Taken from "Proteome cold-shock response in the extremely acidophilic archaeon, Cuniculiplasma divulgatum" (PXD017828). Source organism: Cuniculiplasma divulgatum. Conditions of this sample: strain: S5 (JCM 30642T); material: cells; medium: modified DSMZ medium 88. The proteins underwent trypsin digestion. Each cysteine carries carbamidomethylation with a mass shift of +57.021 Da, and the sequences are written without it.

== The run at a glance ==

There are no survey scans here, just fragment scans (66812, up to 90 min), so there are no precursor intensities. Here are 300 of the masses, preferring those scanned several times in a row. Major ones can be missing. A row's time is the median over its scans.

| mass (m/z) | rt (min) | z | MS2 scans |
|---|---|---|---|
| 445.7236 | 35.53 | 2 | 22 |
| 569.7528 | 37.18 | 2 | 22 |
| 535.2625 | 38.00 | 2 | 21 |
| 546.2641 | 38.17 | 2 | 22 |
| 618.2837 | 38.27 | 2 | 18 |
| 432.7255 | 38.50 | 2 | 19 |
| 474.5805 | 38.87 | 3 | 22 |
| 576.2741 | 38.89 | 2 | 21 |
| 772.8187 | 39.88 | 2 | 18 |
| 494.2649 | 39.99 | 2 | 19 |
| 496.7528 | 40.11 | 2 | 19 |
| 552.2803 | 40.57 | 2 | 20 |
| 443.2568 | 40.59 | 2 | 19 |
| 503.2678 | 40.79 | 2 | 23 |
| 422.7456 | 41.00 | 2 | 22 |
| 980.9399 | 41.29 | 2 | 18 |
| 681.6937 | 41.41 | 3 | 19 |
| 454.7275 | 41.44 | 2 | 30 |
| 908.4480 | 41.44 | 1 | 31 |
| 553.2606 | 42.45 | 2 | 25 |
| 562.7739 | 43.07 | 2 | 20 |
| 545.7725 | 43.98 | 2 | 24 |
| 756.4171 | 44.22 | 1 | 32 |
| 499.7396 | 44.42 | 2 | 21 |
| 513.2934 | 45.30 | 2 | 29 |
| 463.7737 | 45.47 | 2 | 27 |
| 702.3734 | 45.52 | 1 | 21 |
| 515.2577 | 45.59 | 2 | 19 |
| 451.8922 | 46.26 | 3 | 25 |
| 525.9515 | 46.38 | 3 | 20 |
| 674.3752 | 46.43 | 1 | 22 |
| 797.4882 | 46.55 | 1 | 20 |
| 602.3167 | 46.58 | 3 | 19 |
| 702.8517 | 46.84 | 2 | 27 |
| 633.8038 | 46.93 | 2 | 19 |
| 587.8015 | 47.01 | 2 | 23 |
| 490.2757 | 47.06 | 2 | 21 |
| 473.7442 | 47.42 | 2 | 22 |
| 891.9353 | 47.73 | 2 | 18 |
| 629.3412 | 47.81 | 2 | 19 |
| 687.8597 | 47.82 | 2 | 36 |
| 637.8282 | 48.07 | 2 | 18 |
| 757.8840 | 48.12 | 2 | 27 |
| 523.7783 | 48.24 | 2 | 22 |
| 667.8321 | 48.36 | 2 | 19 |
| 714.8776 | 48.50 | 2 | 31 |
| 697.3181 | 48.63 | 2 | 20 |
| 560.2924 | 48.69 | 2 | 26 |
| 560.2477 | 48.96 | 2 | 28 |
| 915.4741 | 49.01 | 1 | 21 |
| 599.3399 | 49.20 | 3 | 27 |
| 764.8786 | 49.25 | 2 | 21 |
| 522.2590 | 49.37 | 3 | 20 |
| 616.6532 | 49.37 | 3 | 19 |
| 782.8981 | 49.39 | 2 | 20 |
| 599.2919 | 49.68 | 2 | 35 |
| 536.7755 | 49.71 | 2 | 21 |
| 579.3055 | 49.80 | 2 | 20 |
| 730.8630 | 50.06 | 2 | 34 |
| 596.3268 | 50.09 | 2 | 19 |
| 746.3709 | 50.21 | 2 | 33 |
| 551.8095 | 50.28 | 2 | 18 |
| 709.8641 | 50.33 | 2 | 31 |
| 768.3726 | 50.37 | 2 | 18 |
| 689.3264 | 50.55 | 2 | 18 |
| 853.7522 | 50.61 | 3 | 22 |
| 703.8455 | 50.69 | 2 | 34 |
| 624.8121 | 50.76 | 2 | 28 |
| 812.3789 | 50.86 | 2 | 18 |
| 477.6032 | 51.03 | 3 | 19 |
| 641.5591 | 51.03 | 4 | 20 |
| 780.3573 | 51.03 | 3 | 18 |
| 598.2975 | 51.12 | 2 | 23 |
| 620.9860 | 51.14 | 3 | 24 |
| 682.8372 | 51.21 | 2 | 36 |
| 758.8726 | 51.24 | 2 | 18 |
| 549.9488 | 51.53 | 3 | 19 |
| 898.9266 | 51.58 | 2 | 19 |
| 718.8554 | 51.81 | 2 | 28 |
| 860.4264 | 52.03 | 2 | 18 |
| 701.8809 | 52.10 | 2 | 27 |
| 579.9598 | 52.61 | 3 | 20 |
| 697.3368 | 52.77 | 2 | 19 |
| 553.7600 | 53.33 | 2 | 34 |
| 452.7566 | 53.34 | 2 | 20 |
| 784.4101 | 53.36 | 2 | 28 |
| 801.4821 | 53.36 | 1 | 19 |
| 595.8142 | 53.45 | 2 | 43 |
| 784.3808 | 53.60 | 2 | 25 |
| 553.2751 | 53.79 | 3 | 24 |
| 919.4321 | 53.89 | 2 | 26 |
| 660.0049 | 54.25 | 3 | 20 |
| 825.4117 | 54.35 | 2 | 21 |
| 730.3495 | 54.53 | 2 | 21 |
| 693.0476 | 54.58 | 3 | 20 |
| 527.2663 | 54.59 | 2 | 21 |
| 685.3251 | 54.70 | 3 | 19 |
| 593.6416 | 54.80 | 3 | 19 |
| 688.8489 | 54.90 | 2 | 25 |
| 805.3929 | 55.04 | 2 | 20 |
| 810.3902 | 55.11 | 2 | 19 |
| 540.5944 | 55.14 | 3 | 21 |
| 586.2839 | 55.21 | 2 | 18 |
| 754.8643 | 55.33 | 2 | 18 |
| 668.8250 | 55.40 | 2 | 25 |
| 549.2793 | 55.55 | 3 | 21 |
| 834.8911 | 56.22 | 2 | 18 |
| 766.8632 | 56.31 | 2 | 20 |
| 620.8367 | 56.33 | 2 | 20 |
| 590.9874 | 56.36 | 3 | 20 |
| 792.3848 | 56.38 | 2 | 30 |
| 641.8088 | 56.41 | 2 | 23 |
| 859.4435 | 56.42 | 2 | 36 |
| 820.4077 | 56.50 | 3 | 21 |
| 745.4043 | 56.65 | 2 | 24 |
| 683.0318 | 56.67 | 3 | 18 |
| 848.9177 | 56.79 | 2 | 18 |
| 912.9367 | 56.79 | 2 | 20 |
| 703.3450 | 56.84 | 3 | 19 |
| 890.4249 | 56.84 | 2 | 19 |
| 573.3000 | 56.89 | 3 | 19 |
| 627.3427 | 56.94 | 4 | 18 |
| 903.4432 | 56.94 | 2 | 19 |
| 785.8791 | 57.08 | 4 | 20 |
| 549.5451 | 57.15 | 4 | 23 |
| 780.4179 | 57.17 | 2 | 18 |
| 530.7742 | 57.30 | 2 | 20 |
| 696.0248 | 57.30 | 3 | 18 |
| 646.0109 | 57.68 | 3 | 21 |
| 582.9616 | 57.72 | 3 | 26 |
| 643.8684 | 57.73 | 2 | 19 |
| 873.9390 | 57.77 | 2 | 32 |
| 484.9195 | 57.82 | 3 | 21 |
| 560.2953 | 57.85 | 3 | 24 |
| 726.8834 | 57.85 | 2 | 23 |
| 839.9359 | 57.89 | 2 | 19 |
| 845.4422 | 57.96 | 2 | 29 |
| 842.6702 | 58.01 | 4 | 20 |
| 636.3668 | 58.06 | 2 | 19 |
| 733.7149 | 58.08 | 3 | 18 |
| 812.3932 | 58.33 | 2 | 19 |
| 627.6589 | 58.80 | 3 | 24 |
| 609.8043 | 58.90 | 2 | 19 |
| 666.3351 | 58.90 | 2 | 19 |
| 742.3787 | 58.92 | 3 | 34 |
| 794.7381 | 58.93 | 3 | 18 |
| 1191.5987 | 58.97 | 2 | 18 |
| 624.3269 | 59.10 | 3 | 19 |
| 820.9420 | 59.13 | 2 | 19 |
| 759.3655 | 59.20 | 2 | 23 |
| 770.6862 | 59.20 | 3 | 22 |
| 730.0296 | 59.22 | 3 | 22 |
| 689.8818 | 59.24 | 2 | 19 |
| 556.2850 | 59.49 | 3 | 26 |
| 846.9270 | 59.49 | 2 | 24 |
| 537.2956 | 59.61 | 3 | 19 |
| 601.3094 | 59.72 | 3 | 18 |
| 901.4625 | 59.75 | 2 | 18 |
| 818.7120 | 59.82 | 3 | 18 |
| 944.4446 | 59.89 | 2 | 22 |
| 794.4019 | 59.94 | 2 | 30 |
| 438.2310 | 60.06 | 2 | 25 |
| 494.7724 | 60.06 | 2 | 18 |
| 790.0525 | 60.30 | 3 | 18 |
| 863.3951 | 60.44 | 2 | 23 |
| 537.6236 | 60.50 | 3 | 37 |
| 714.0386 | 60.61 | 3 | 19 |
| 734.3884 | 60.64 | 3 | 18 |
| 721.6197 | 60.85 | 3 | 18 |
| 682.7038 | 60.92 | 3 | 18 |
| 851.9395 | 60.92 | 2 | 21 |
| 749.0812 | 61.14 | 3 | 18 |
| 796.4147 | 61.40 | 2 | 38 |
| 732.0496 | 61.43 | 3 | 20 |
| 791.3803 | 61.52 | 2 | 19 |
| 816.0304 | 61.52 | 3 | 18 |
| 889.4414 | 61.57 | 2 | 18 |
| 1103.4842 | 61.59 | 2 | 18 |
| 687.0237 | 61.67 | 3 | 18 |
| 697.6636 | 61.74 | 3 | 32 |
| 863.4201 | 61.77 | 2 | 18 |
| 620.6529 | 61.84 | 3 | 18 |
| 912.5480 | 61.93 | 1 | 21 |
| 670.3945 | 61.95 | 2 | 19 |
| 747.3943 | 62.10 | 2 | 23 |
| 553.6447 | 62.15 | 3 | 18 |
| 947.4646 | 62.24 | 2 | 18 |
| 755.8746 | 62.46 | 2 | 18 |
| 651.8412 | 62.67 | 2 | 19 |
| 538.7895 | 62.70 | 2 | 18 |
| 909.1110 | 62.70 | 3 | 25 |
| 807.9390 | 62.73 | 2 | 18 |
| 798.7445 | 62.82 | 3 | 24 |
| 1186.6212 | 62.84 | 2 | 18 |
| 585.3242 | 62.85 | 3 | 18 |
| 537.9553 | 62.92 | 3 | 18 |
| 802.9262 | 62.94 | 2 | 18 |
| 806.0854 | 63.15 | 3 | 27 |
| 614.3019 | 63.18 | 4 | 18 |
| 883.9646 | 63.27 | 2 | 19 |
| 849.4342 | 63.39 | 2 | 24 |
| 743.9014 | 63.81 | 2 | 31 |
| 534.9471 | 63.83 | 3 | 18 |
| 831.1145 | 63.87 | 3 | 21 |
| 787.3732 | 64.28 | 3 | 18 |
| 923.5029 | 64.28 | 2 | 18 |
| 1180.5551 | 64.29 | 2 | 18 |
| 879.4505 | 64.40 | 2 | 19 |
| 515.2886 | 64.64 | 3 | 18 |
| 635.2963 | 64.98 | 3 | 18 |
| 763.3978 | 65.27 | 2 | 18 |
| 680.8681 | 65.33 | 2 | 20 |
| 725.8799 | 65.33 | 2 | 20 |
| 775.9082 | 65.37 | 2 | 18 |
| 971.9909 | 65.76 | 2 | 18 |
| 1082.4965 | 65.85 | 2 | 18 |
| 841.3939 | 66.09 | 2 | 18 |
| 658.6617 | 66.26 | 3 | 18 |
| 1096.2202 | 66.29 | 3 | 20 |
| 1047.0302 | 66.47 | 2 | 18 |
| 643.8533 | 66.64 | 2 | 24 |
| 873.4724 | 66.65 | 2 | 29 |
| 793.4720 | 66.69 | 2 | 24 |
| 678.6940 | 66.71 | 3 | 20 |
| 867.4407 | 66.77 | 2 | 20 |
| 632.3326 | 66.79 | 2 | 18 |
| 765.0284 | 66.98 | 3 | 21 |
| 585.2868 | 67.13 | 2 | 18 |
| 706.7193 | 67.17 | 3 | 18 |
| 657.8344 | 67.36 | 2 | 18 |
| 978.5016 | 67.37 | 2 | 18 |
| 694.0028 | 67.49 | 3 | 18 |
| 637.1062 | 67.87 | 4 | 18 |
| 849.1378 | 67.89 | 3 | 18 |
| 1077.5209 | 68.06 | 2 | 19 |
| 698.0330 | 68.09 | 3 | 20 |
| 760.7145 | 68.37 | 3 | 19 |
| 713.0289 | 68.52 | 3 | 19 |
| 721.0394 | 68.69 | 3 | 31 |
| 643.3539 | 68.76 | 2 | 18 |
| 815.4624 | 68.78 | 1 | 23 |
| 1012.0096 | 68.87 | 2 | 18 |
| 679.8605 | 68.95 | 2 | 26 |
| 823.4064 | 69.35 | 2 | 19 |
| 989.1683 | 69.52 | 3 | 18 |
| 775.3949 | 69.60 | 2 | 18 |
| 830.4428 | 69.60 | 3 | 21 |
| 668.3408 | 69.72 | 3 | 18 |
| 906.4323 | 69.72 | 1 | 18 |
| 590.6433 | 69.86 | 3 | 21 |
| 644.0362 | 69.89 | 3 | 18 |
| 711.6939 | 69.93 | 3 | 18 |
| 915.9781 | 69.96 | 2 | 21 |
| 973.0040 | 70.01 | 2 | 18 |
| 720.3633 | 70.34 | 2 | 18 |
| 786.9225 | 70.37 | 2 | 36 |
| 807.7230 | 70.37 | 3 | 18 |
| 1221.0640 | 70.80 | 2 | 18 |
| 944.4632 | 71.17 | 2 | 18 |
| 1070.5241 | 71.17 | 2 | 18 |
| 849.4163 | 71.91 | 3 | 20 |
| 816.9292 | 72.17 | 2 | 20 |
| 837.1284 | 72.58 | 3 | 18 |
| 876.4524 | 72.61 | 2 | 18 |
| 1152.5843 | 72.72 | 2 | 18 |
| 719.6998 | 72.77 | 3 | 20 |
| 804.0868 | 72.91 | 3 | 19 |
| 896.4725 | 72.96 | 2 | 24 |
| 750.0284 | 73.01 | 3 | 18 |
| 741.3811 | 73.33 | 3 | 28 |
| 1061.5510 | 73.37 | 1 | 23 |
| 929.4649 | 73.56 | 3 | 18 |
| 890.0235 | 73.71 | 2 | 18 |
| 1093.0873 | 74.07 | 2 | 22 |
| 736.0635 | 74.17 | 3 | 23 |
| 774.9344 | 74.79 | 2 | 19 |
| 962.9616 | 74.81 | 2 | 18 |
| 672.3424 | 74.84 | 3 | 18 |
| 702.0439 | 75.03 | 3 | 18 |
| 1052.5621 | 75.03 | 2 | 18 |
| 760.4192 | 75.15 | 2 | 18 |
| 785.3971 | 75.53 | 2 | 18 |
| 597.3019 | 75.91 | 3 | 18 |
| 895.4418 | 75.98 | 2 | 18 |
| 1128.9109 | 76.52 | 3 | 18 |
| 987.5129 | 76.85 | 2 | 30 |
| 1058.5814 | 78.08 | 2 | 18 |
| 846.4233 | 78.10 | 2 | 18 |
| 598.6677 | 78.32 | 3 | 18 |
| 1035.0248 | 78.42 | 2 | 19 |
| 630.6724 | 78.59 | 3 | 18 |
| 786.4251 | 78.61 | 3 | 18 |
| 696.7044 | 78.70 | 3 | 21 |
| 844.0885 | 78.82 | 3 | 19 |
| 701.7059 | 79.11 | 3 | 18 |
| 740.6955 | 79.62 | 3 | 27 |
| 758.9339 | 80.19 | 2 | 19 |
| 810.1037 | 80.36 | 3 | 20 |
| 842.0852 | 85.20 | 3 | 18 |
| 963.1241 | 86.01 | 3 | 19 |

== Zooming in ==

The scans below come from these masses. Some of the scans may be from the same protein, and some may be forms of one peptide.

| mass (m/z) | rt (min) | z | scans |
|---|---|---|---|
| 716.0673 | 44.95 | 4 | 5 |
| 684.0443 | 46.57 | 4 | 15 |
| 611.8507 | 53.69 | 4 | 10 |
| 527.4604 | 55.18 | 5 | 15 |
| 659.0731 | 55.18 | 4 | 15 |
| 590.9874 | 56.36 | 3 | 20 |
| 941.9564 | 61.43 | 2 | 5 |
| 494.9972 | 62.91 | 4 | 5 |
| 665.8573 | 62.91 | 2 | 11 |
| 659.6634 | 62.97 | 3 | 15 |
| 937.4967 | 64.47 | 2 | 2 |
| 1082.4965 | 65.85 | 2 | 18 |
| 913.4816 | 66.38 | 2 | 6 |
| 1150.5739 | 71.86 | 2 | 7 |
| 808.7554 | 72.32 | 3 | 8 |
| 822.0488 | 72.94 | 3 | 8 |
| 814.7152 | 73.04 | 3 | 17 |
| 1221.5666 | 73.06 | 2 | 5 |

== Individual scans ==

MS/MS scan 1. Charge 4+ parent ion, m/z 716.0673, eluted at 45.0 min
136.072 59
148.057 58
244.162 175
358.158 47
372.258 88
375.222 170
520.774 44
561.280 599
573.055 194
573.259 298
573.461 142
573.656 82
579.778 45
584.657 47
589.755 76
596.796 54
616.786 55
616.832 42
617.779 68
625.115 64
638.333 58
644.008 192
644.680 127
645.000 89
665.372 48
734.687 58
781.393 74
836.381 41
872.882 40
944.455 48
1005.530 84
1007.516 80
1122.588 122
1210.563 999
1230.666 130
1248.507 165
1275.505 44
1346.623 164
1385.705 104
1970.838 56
Annotation: 1970.838 y17+, 836.381 y7-H2O+, 872.882 y15++
Ranking: {"KNEHGDPIPEPSDHSGYFDHTPNDR": "60%"}
Source protein: Glutamine synthetase (CPM_1895, A0A1N5WRK1), if the peptide is right

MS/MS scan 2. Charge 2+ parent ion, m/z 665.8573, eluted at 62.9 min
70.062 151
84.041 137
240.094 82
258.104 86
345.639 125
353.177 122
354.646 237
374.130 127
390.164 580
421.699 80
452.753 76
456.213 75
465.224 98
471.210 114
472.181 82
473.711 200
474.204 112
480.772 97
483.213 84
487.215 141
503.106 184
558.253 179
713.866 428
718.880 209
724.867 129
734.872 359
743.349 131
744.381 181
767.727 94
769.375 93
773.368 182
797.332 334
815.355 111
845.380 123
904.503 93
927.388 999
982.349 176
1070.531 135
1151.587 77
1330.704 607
Annotation: no assignments
Ranking: unidentified

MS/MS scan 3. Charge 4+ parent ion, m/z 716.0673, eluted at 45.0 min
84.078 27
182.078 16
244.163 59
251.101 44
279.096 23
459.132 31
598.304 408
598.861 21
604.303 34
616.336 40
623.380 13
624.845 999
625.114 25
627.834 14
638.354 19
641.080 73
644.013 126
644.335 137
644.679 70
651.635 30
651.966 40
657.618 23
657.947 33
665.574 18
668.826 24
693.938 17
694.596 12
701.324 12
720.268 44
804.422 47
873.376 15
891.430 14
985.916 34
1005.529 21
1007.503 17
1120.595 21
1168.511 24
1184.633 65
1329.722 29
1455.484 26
Annotation: 985.916 y17++, 657.947 y17+++ iso1, 1168.511 y21-NH3++, 657.618 y17+++, 891.430 b8+
Ranking: {"KNEHGDPIPEPSDHSGYFDHTPNDR": "60%"}
Source protein: Glutamine synthetase (CPM_1895, A0A1N5WRK1), if the peptide is right

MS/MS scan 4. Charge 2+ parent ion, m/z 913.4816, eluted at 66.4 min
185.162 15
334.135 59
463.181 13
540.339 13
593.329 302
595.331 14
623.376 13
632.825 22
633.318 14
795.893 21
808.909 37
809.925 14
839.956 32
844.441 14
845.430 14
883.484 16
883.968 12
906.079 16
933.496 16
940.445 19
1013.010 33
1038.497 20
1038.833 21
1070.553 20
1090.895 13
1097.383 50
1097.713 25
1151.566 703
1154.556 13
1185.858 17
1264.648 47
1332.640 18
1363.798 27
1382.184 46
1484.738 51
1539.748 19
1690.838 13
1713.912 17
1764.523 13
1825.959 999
Annotation: 1825.959 p+, 334.135 y2+, 839.956 b15++, 1363.798 b13+, 1070.553 y9+, 463.181 y3+, 540.339 b5+, 623.376 b6-H2O+
Ranking: {"VVLDITDKPPATIEWE": "90%"}
Source protein: GMP synthase [glutamine-hydrolyzing] subunit B (CPM_0498, A0A1N5TBP4)

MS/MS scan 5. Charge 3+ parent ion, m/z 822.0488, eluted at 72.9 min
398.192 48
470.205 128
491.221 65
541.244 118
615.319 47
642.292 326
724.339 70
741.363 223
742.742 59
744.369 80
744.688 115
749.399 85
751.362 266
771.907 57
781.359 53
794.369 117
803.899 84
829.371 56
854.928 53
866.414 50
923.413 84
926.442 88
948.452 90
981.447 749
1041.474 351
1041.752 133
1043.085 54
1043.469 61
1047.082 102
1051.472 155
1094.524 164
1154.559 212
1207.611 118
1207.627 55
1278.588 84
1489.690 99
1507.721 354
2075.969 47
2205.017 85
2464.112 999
Annotation: 2464.112 p+, 1051.472 y9+, 794.369 y7+, 2205.017 y18+, 923.413 y8+, 615.319 b5+, 2075.969 y17+
Ranking: {"MQELICNIEFLQEGDEFQAK and a sodium ion in place of a proton (+21.982 Da), position not fixed by the fragments": "40%"}
Source protein: Uncharacterized protein (CPM_1278, A0A1N5V9S1), if the peptide is right

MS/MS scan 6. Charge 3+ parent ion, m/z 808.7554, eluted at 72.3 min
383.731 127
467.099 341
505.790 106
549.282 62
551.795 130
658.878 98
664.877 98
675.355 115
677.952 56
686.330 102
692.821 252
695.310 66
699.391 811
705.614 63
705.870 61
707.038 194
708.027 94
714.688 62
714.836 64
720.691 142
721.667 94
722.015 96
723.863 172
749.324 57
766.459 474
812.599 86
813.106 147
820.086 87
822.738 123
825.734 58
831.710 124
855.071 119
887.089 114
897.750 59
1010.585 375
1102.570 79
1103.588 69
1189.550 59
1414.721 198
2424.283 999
Annotation: 2424.283 p+, 766.459 y8+, 1010.585 y10+, 1414.721 b13+, 383.731 y8++, 505.790 y10++
Ranking: {"ELSEELGLNTSLQPFPGPGLAVR": "60%"}
Source protein: GMP synthase [glutamine-hydrolyzing] subunit B (CPM_0498, A0A1N5TBP4), if the peptide is right

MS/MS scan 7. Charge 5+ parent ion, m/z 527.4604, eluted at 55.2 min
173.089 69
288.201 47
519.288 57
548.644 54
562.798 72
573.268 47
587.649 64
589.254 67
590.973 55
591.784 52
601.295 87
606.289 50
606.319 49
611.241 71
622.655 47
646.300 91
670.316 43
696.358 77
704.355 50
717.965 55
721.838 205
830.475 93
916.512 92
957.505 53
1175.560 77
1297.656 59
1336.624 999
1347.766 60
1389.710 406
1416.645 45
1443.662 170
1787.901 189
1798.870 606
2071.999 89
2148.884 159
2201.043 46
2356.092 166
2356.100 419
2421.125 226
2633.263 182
Annotation: 2421.125 y21+, 2633.263 p+, 2071.999 y18+, 288.201 y2+, 2201.043 y19+
Ranking: {"VLGYEPEAAHHEVSFGQHEIDLR": "60%"}
Source protein: Glutamine synthetase (CPM_1895, A0A1N5WRK1), if the peptide is right

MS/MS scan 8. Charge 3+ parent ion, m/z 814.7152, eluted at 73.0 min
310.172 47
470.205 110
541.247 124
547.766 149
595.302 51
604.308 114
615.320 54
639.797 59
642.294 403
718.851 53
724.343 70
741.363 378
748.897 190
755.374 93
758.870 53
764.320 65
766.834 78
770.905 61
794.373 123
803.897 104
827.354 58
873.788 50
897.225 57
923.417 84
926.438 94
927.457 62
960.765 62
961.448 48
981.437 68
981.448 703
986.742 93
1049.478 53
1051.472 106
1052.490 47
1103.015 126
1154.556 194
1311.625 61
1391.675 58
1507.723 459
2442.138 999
Annotation: 2442.138 p+, 794.373 y7+, 604.308 y5-H2O+, 1051.472 y9+, 923.417 y8+, 1311.625 y11+, 1391.675 b11+, 615.320 b5+
Ranking: {"MQELICNIEFLQEGDEFQAK": "90%"}
Source protein: Uncharacterized protein (CPM_1278, A0A1N5V9S1)

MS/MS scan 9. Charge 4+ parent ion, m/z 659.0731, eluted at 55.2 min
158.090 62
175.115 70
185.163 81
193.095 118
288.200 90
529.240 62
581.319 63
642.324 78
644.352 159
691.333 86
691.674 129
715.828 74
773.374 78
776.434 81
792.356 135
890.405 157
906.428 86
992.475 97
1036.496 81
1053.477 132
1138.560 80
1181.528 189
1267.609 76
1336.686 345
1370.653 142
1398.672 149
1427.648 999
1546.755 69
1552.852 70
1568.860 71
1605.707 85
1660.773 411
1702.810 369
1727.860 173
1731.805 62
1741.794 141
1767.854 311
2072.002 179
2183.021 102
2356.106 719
Annotation: 2072.002 y18+, 691.674 y18+++ iso1, 2183.021 y19-H2O+, 288.200 y2+, 691.333 y18+++, 185.163 a2+, 1036.496 y18++, 642.324 y11-NH3++, 1267.609 y22++, 175.115 y1+, 158.090 y1-NH3+
Ranking: {"VLGYEPEAAHHEVSFGQHEIDLR": "60%"}
Source protein: Glutamine synthetase (CPM_1895, A0A1N5WRK1), if the peptide is right

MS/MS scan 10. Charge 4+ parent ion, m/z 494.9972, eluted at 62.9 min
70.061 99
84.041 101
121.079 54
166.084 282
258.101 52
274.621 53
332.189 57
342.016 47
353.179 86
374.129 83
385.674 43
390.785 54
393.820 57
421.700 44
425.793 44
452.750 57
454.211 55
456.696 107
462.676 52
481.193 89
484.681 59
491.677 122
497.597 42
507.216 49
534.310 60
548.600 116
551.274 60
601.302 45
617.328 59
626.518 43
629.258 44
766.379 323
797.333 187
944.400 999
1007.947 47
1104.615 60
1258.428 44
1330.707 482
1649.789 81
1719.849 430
Annotation: 1330.707 y12+, 766.379 y14-NH3++, 534.310 y4+, 1104.615 y10+, 617.328 y11++, 452.750 y8++, 629.258 b6-H2O+
Ranking: {"EGIESMPESLGEAIHHLK": "90%"}
Source protein: Glutamine synthetase (CPM_1895, A0A1N5WRK1)

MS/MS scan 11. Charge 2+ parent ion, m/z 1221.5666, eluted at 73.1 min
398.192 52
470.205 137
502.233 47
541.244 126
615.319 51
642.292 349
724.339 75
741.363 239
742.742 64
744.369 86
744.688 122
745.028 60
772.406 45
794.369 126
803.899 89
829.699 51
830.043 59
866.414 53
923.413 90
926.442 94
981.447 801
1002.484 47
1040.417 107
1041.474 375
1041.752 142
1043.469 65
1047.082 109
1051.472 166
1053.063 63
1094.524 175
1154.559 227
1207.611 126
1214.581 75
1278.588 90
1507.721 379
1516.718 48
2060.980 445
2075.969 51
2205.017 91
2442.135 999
Same neutral mass as scan 8, in a different charge state and at about the same time. The peaks in common include that scan's b5+, y7+, y8+ and y9+.
Annotation: 2442.135 p+, 1051.472 y9+, 794.369 y7+, 923.413 y8+, 1278.588 b10+, 615.319 b5+, 502.233 b4+, 1002.484 b8+
Ranking: {"MQELICNIEFLQEGDEFQAK": "90%"}
Source protein: Uncharacterized protein (CPM_1278, A0A1N5V9S1)

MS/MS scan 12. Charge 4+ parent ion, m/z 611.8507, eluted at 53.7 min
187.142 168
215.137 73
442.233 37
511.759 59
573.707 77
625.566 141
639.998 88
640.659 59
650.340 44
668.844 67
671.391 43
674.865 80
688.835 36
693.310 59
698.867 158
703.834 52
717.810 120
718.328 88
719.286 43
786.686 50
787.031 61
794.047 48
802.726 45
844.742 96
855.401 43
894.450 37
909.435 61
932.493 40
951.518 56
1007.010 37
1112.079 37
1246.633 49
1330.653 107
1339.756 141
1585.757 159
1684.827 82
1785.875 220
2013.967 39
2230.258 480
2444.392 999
Annotation: 2444.392 p+, 2230.258 y21+, 187.142 a2+, 215.137 b2+, 951.518 y18++
Ranking: {"TLISKPNVIVTPHIGAQTVEAQK": "60%"}
Source protein: D-3-phosphoglycerate dehydrogenase (CPM_0956, A0A1R4A750), if the peptide is right

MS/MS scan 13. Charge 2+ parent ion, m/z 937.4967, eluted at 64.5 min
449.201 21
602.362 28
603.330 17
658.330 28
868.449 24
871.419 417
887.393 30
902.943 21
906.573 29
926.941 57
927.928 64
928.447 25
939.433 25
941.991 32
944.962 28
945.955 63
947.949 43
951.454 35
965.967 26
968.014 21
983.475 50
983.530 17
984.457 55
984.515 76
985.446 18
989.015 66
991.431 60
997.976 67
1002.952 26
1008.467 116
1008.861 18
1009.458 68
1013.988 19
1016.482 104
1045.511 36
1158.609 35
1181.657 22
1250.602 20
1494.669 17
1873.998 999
Annotation: 1873.998 p+, 1045.511 y10+, 1158.609 y11+, 602.362 y6+
Ranking: {"ILFDQVIGQEEAGEVVK": "60%"}
Source protein: Archaeal Lon protease (CPM_1286, A0A1R4A7Z4), if the peptide is right

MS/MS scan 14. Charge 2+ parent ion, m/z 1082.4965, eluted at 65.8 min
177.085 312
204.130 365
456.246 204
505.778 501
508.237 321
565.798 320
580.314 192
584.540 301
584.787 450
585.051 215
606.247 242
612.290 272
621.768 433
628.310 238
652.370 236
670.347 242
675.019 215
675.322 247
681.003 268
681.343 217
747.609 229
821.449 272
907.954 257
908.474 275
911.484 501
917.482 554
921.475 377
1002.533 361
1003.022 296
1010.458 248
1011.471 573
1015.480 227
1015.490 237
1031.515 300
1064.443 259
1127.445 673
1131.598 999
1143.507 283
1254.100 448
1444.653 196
Annotation: 1015.480 y8+, 1444.653 b13+
Ranking: {"GYATDVLWNEPPTEEWEK": "60%"}
Source protein: D-3-phosphoglycerate dehydrogenase (CPM_0956, A0A1R4A750), if the peptide is right

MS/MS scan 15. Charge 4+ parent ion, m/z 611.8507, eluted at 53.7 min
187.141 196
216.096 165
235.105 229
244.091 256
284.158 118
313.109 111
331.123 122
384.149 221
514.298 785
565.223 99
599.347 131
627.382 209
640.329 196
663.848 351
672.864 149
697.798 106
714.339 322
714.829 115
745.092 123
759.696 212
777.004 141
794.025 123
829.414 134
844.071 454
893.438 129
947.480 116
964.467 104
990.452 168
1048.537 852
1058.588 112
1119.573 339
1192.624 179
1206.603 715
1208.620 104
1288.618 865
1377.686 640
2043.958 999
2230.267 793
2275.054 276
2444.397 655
Annotation: 2230.267 y21+, 2444.397 p+, 187.141 a2+
Ranking: {"TLISKPNVIVTPHIGAQTVEAQK": "60%"}
Source protein: D-3-phosphoglycerate dehydrogenase (CPM_0956, A0A1R4A750), if the peptide is right

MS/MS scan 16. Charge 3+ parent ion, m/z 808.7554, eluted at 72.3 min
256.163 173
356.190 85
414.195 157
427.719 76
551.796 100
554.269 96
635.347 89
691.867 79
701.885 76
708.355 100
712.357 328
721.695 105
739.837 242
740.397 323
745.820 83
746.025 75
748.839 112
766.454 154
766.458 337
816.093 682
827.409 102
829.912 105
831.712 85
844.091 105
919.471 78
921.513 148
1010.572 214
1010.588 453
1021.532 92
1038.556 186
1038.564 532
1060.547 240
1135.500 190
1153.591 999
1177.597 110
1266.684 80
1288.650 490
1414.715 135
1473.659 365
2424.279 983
Annotation: 2424.279 p+, 766.458 y8+, 1010.572 y10+, 1414.715 b13+
Ranking: {"ELSEELGLNTSLQPFPGPGLAVR": "60%"}
Source protein: GMP synthase [glutamine-hydrolyzing] subunit B (CPM_0498, A0A1N5TBP4), if the peptide is right

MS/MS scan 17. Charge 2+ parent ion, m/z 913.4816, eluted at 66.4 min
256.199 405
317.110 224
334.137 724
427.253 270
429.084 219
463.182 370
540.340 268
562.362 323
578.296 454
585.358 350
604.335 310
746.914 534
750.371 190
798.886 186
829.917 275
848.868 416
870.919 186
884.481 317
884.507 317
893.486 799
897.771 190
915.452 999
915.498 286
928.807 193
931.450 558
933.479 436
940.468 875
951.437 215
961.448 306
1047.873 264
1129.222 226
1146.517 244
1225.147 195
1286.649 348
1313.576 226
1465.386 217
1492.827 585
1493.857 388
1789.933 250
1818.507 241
Same precursor as scan 4 and at about the same time. Recurring here: scan 4's b5+, y2+ and y3+.
Annotation: 334.137 y2+, 1492.827 b14+, 746.914 b14++, 463.182 y3+, 1286.649 y11+, 884.507 b8+, 427.253 b4+, 540.340 b5+
Ranking: {"VVLDITDKPPATIEWE": "90%"}
Source protein: GMP synthase [glutamine-hydrolyzing] subunit B (CPM_0498, A0A1N5TBP4)

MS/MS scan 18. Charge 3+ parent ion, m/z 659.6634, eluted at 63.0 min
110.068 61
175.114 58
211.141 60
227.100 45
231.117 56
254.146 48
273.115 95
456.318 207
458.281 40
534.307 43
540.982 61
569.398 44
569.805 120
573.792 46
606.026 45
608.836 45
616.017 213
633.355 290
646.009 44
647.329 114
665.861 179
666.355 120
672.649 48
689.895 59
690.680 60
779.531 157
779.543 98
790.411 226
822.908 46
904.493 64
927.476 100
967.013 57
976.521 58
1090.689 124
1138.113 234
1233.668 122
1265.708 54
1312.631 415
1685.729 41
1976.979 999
Annotation: 1976.979 p+, 665.861 y12++, 1233.668 y11+, 904.493 y8+, 534.307 y4+
Ranking: {"EGIESMPESLGEAIHHLK": "60%"}
Source protein: Glutamine synthetase (CPM_1895, A0A1N5WRK1), if the peptide is right

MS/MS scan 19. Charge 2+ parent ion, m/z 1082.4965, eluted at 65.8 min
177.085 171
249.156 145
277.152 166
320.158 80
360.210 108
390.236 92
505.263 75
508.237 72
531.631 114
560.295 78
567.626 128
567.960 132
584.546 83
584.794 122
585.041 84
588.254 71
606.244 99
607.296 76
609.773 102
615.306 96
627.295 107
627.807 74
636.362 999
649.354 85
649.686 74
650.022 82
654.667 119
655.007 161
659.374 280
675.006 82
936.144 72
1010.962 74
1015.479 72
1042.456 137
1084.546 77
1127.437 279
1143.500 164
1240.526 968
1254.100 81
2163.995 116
Annotation: 1240.526 y10-H2O+, 2163.995 p+, 1015.479 y8+
Ranking: {"GYATDVLWNEPPTEEWEK": "60%"}
Source protein: D-3-phosphoglycerate dehydrogenase (CPM_0956, A0A1R4A750), if the peptide is right

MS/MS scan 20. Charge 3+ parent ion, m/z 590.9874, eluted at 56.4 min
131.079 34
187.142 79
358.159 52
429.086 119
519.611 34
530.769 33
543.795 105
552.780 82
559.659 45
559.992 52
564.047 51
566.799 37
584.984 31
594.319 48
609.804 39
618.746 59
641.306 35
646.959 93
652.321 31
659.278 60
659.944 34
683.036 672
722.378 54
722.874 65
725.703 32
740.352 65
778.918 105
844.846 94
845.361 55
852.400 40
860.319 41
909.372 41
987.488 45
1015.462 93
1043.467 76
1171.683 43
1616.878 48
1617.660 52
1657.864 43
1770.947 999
Annotation: no assignments
Ranking: none found

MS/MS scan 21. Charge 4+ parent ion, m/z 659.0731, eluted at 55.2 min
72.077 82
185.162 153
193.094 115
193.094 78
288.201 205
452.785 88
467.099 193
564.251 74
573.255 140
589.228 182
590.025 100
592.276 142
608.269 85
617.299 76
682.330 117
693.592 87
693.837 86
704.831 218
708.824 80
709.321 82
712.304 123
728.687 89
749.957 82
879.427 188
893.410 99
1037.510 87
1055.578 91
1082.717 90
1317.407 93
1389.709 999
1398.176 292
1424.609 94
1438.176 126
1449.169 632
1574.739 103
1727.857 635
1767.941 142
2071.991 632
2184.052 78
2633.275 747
Annotation: 2633.275 p+, 2071.991 y18+, 288.201 y2+, 879.427 y15-NH3++, 185.162 a2+, 2184.052 y19-NH3+
Ranking: {"VLGYEPEAAHHEVSFGQHEIDLR": "60%"}
Source protein: Glutamine synthetase (CPM_1895, A0A1N5WRK1), if the peptide is right

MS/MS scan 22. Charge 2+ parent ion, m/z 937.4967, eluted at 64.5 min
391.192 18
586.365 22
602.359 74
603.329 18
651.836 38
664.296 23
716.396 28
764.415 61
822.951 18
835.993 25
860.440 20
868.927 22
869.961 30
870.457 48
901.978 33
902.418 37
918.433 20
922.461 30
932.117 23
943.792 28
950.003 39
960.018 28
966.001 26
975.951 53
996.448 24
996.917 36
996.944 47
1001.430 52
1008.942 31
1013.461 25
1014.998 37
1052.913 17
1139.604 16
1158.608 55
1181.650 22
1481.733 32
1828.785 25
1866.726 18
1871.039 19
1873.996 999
Annotation: 1873.996 p+, 602.359 y6+, 1158.608 y11+, 716.396 b6+, 860.440 y8+
Ranking: {"ILFDQVIGQEEAGEVVK": "60%"}
Source protein: Archaeal Lon protease (CPM_1286, A0A1R4A7Z4), if the peptide is right

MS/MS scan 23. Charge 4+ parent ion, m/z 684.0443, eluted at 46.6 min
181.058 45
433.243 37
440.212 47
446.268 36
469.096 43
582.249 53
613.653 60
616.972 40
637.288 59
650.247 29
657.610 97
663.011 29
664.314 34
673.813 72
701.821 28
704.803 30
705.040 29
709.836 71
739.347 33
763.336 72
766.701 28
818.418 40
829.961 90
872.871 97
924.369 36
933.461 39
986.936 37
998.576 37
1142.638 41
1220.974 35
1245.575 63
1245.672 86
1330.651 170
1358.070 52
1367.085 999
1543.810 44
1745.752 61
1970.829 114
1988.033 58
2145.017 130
Annotation: 1367.085 p++, 1970.829 y17+, 872.871 y15++, 657.610 y17+++, 763.336 b7+, 582.249 y15+++, 739.347 y6+, 650.247 b6+
Ranking: {"NEHGDPIPEPSDHSGYFDHTPNDR": "60%"}
Source protein: Glutamine synthetase (CPM_1895, A0A1N5WRK1), if the peptide is right

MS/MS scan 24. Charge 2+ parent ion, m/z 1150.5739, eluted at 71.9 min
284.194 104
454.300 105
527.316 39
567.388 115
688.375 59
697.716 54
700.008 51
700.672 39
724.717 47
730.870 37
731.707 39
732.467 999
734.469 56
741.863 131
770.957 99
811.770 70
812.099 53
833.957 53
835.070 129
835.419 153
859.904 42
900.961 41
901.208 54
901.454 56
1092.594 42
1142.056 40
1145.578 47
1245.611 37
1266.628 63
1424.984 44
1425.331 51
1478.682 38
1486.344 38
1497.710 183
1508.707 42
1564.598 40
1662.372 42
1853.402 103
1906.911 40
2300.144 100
Annotation: no assignments
Ranking: none found

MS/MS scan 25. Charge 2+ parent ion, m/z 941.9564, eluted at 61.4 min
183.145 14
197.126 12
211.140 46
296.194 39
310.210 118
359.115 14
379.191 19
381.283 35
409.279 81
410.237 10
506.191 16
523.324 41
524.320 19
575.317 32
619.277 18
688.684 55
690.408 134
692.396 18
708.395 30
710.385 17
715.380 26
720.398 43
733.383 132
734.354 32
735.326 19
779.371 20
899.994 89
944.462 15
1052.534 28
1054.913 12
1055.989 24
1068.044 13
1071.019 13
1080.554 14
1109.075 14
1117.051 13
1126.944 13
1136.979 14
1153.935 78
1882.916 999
Annotation: no assignments
Ranking: none found

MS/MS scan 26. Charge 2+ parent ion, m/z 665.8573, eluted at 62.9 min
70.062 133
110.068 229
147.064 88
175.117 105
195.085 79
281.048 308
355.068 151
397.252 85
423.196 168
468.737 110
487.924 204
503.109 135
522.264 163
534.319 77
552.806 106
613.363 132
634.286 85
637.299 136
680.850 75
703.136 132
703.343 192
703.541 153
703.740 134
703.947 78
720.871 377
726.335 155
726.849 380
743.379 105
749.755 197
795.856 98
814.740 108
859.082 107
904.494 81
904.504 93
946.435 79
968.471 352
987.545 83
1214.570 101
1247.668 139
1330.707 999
Annotation: 1330.707 p+, 552.806 y10++, 904.504 y8+, 397.252 y3+, 534.319 y4+
Ranking: {"PESLGEAIHHLK": "55%"}
Source protein: Glutamine synthetase (CPM_1895, A0A1N5WRK1), if the peptide is right

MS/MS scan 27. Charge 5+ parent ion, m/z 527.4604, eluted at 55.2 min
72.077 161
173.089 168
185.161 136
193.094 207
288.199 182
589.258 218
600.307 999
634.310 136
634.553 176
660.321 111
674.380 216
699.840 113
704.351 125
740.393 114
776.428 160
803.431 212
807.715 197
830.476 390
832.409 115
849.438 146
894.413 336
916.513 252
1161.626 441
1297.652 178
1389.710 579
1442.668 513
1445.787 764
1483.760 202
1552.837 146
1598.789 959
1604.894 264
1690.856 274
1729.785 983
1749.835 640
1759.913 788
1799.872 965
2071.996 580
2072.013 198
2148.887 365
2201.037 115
Annotation: 2071.996 y18+, 807.715 y21+++, 288.199 y2+, 185.161 a2+, 2201.037 y19+
Ranking: {"VLGYEPEAAHHEVSFGQHEIDLR": "60%"}
Source protein: Glutamine synthetase (CPM_1895, A0A1N5WRK1), if the peptide is right

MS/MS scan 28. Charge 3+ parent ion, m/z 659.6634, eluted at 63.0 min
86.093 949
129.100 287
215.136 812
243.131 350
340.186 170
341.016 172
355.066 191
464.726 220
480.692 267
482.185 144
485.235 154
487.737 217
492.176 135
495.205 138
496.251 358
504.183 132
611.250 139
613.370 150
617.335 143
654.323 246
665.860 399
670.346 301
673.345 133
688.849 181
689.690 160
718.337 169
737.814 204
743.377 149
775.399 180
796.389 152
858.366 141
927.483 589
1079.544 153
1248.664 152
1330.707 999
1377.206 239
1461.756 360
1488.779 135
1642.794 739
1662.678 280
Annotation: 1330.707 y12+, 665.860 y12++, 1461.756 y13+, 617.335 y11++
Ranking: {"EGIESMPESLGEAIHHLK": "60%"}
Source protein: Glutamine synthetase (CPM_1895, A0A1N5WRK1), if the peptide is right

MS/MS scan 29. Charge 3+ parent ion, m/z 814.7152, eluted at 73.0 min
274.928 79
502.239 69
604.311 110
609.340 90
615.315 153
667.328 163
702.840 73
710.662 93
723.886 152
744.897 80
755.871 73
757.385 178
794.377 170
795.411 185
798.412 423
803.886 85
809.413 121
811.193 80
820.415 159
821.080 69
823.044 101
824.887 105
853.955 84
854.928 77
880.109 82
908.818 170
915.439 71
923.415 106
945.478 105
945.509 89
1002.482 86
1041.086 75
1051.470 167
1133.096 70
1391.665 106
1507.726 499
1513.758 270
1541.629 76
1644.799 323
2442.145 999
The same precursor as scan 8 and at about the same time. Shared peaks include that scan's b5+, b11+, y7+, y8+ and y9+.
Annotation: 2442.145 p+, 794.377 y7+, 1051.470 y9+, 615.315 b5+, 604.311 y5-H2O+, 923.415 y8+, 1391.665 b11+, 1002.482 b8+, 502.239 b4+
Ranking: {"MQELICNIEFLQEGDEFQAK": "90%"}
Source protein: Uncharacterized protein (CPM_1278, A0A1N5V9S1)

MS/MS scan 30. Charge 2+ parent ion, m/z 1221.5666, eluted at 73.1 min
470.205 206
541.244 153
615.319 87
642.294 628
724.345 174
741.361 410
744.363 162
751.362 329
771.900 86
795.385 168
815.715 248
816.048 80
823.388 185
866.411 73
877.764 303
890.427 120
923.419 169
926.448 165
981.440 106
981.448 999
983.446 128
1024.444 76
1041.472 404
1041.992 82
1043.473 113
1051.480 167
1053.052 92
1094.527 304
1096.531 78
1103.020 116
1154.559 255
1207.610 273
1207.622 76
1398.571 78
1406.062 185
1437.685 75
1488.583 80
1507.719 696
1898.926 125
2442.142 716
The same precursor as scan 11 and at about the same time. Shared peaks include that scan's b5+, y8+ and y9+.
Annotation: 2442.142 p+, 923.419 y8+, 1051.480 y9+, 615.319 b5+
Ranking: {"MQELICNIEFLQEGDEFQAK": "60%", "PEGQEQSQVAEKPVEDESRGSR": "10%"}
Another sequence also explains some of the peaks.
Source protein: Uncharacterized protein (CPM_1278, A0A1N5V9S1), if the peptide is right

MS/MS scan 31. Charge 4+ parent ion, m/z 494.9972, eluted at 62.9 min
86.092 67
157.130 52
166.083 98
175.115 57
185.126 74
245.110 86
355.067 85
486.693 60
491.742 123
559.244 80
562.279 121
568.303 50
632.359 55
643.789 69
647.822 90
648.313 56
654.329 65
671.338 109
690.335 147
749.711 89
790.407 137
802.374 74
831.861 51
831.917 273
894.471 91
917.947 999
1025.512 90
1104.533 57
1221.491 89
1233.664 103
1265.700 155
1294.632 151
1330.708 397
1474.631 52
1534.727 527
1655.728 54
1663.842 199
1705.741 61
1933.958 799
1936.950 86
Annotation: 1330.708 y12+, 1233.664 y11+
Ranking: {"EGIESMPESLGEAIHHLK": "60%"}
Source protein: Glutamine synthetase (CPM_1895, A0A1N5WRK1), if the peptide is right

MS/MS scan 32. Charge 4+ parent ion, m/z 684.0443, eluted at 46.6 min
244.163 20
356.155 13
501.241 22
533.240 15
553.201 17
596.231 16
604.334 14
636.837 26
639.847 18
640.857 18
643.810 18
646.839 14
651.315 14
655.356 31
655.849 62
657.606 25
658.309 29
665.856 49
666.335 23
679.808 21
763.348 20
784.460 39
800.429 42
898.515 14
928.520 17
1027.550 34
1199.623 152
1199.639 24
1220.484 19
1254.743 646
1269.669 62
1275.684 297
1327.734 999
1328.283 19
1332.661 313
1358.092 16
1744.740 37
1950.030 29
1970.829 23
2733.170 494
Annotation: 2733.170 p+, 1744.740 y15+, 657.606 y17+++, 1970.829 y17+, 501.241 y4+, 763.348 b7+, 553.201 b5+
Ranking: {"NEHGDPIPEPSDHSGYFDHTPNDR": "60%"}
Source protein: Glutamine synthetase (CPM_1895, A0A1N5WRK1), if the peptide is right

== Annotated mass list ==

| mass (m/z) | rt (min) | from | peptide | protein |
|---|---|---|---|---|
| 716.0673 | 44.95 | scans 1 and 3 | KNEHGDPIPEPSDHSGYFDHTPNDR (uncertain) | Glutamine synthetase (A0A1N5WRK1), if the peptide is right |
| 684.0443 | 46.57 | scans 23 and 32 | NEHGDPIPEPSDHSGYFDHTPNDR (uncertain) | Glutamine synthetase (A0A1N5WRK1), if the peptide is right |
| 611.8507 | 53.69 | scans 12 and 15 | TLISKPNVIVTPHIGAQTVEAQK (uncertain) | D-3-phosphoglycerate dehydrogenase (A0A1R4A750), if the peptide is right |
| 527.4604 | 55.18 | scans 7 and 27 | VLGYEPEAAHHEVSFGQHEIDLR (uncertain) | Glutamine synthetase (A0A1N5WRK1), if the peptide is right |
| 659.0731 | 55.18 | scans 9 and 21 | VLGYEPEAAHHEVSFGQHEIDLR (uncertain) | Glutamine synthetase (A0A1N5WRK1), if the peptide is right |
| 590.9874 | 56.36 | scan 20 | not assigned | - |
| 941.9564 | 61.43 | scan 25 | not assigned | - |
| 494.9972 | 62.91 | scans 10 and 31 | EGIESMPESLGEAIHHLK | Glutamine synthetase (A0A1N5WRK1) |
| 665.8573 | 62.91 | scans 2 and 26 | PESLGEAIHHLK (uncertain) | Glutamine synthetase (A0A1N5WRK1), if the peptide is right |
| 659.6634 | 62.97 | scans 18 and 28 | EGIESMPESLGEAIHHLK (uncertain) | Glutamine synthetase (A0A1N5WRK1), if the peptide is right |
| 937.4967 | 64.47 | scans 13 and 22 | ILFDQVIGQEEAGEVVK (uncertain) | Archaeal Lon protease (A0A1R4A7Z4), if the peptide is right |
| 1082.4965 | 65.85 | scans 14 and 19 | GYATDVLWNEPPTEEWEK (uncertain) | D-3-phosphoglycerate dehydrogenase (A0A1R4A750), if the peptide is right |
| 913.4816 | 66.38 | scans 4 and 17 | VVLDITDKPPATIEWE | GMP synthase [glutamine-hydrolyzing] subunit B (A0A1N5TBP4) |
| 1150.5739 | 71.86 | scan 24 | not assigned | - |
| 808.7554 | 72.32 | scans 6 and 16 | ELSEELGLNTSLQPFPGPGLAVR (uncertain) | GMP synthase [glutamine-hydrolyzing] subunit B (A0A1N5TBP4), if the peptide is right |
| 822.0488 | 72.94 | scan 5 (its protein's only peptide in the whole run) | MQELICNIEFLQEGDEFQAK and a sodium ion in place of a proton (+21.982 Da), position not fixed by the fragments (only a guess) | Uncharacterized protein (A0A1N5V9S1), if the peptide is right (rests on one peptide) |
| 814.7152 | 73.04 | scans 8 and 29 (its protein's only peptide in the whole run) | MQELICNIEFLQEGDEFQAK | Uncharacterized protein (A0A1N5V9S1) (rests on one peptide) |
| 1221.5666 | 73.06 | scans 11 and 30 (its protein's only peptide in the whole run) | MQELICNIEFLQEGDEFQAK | Uncharacterized protein (A0A1N5V9S1) (rests on one peptide) |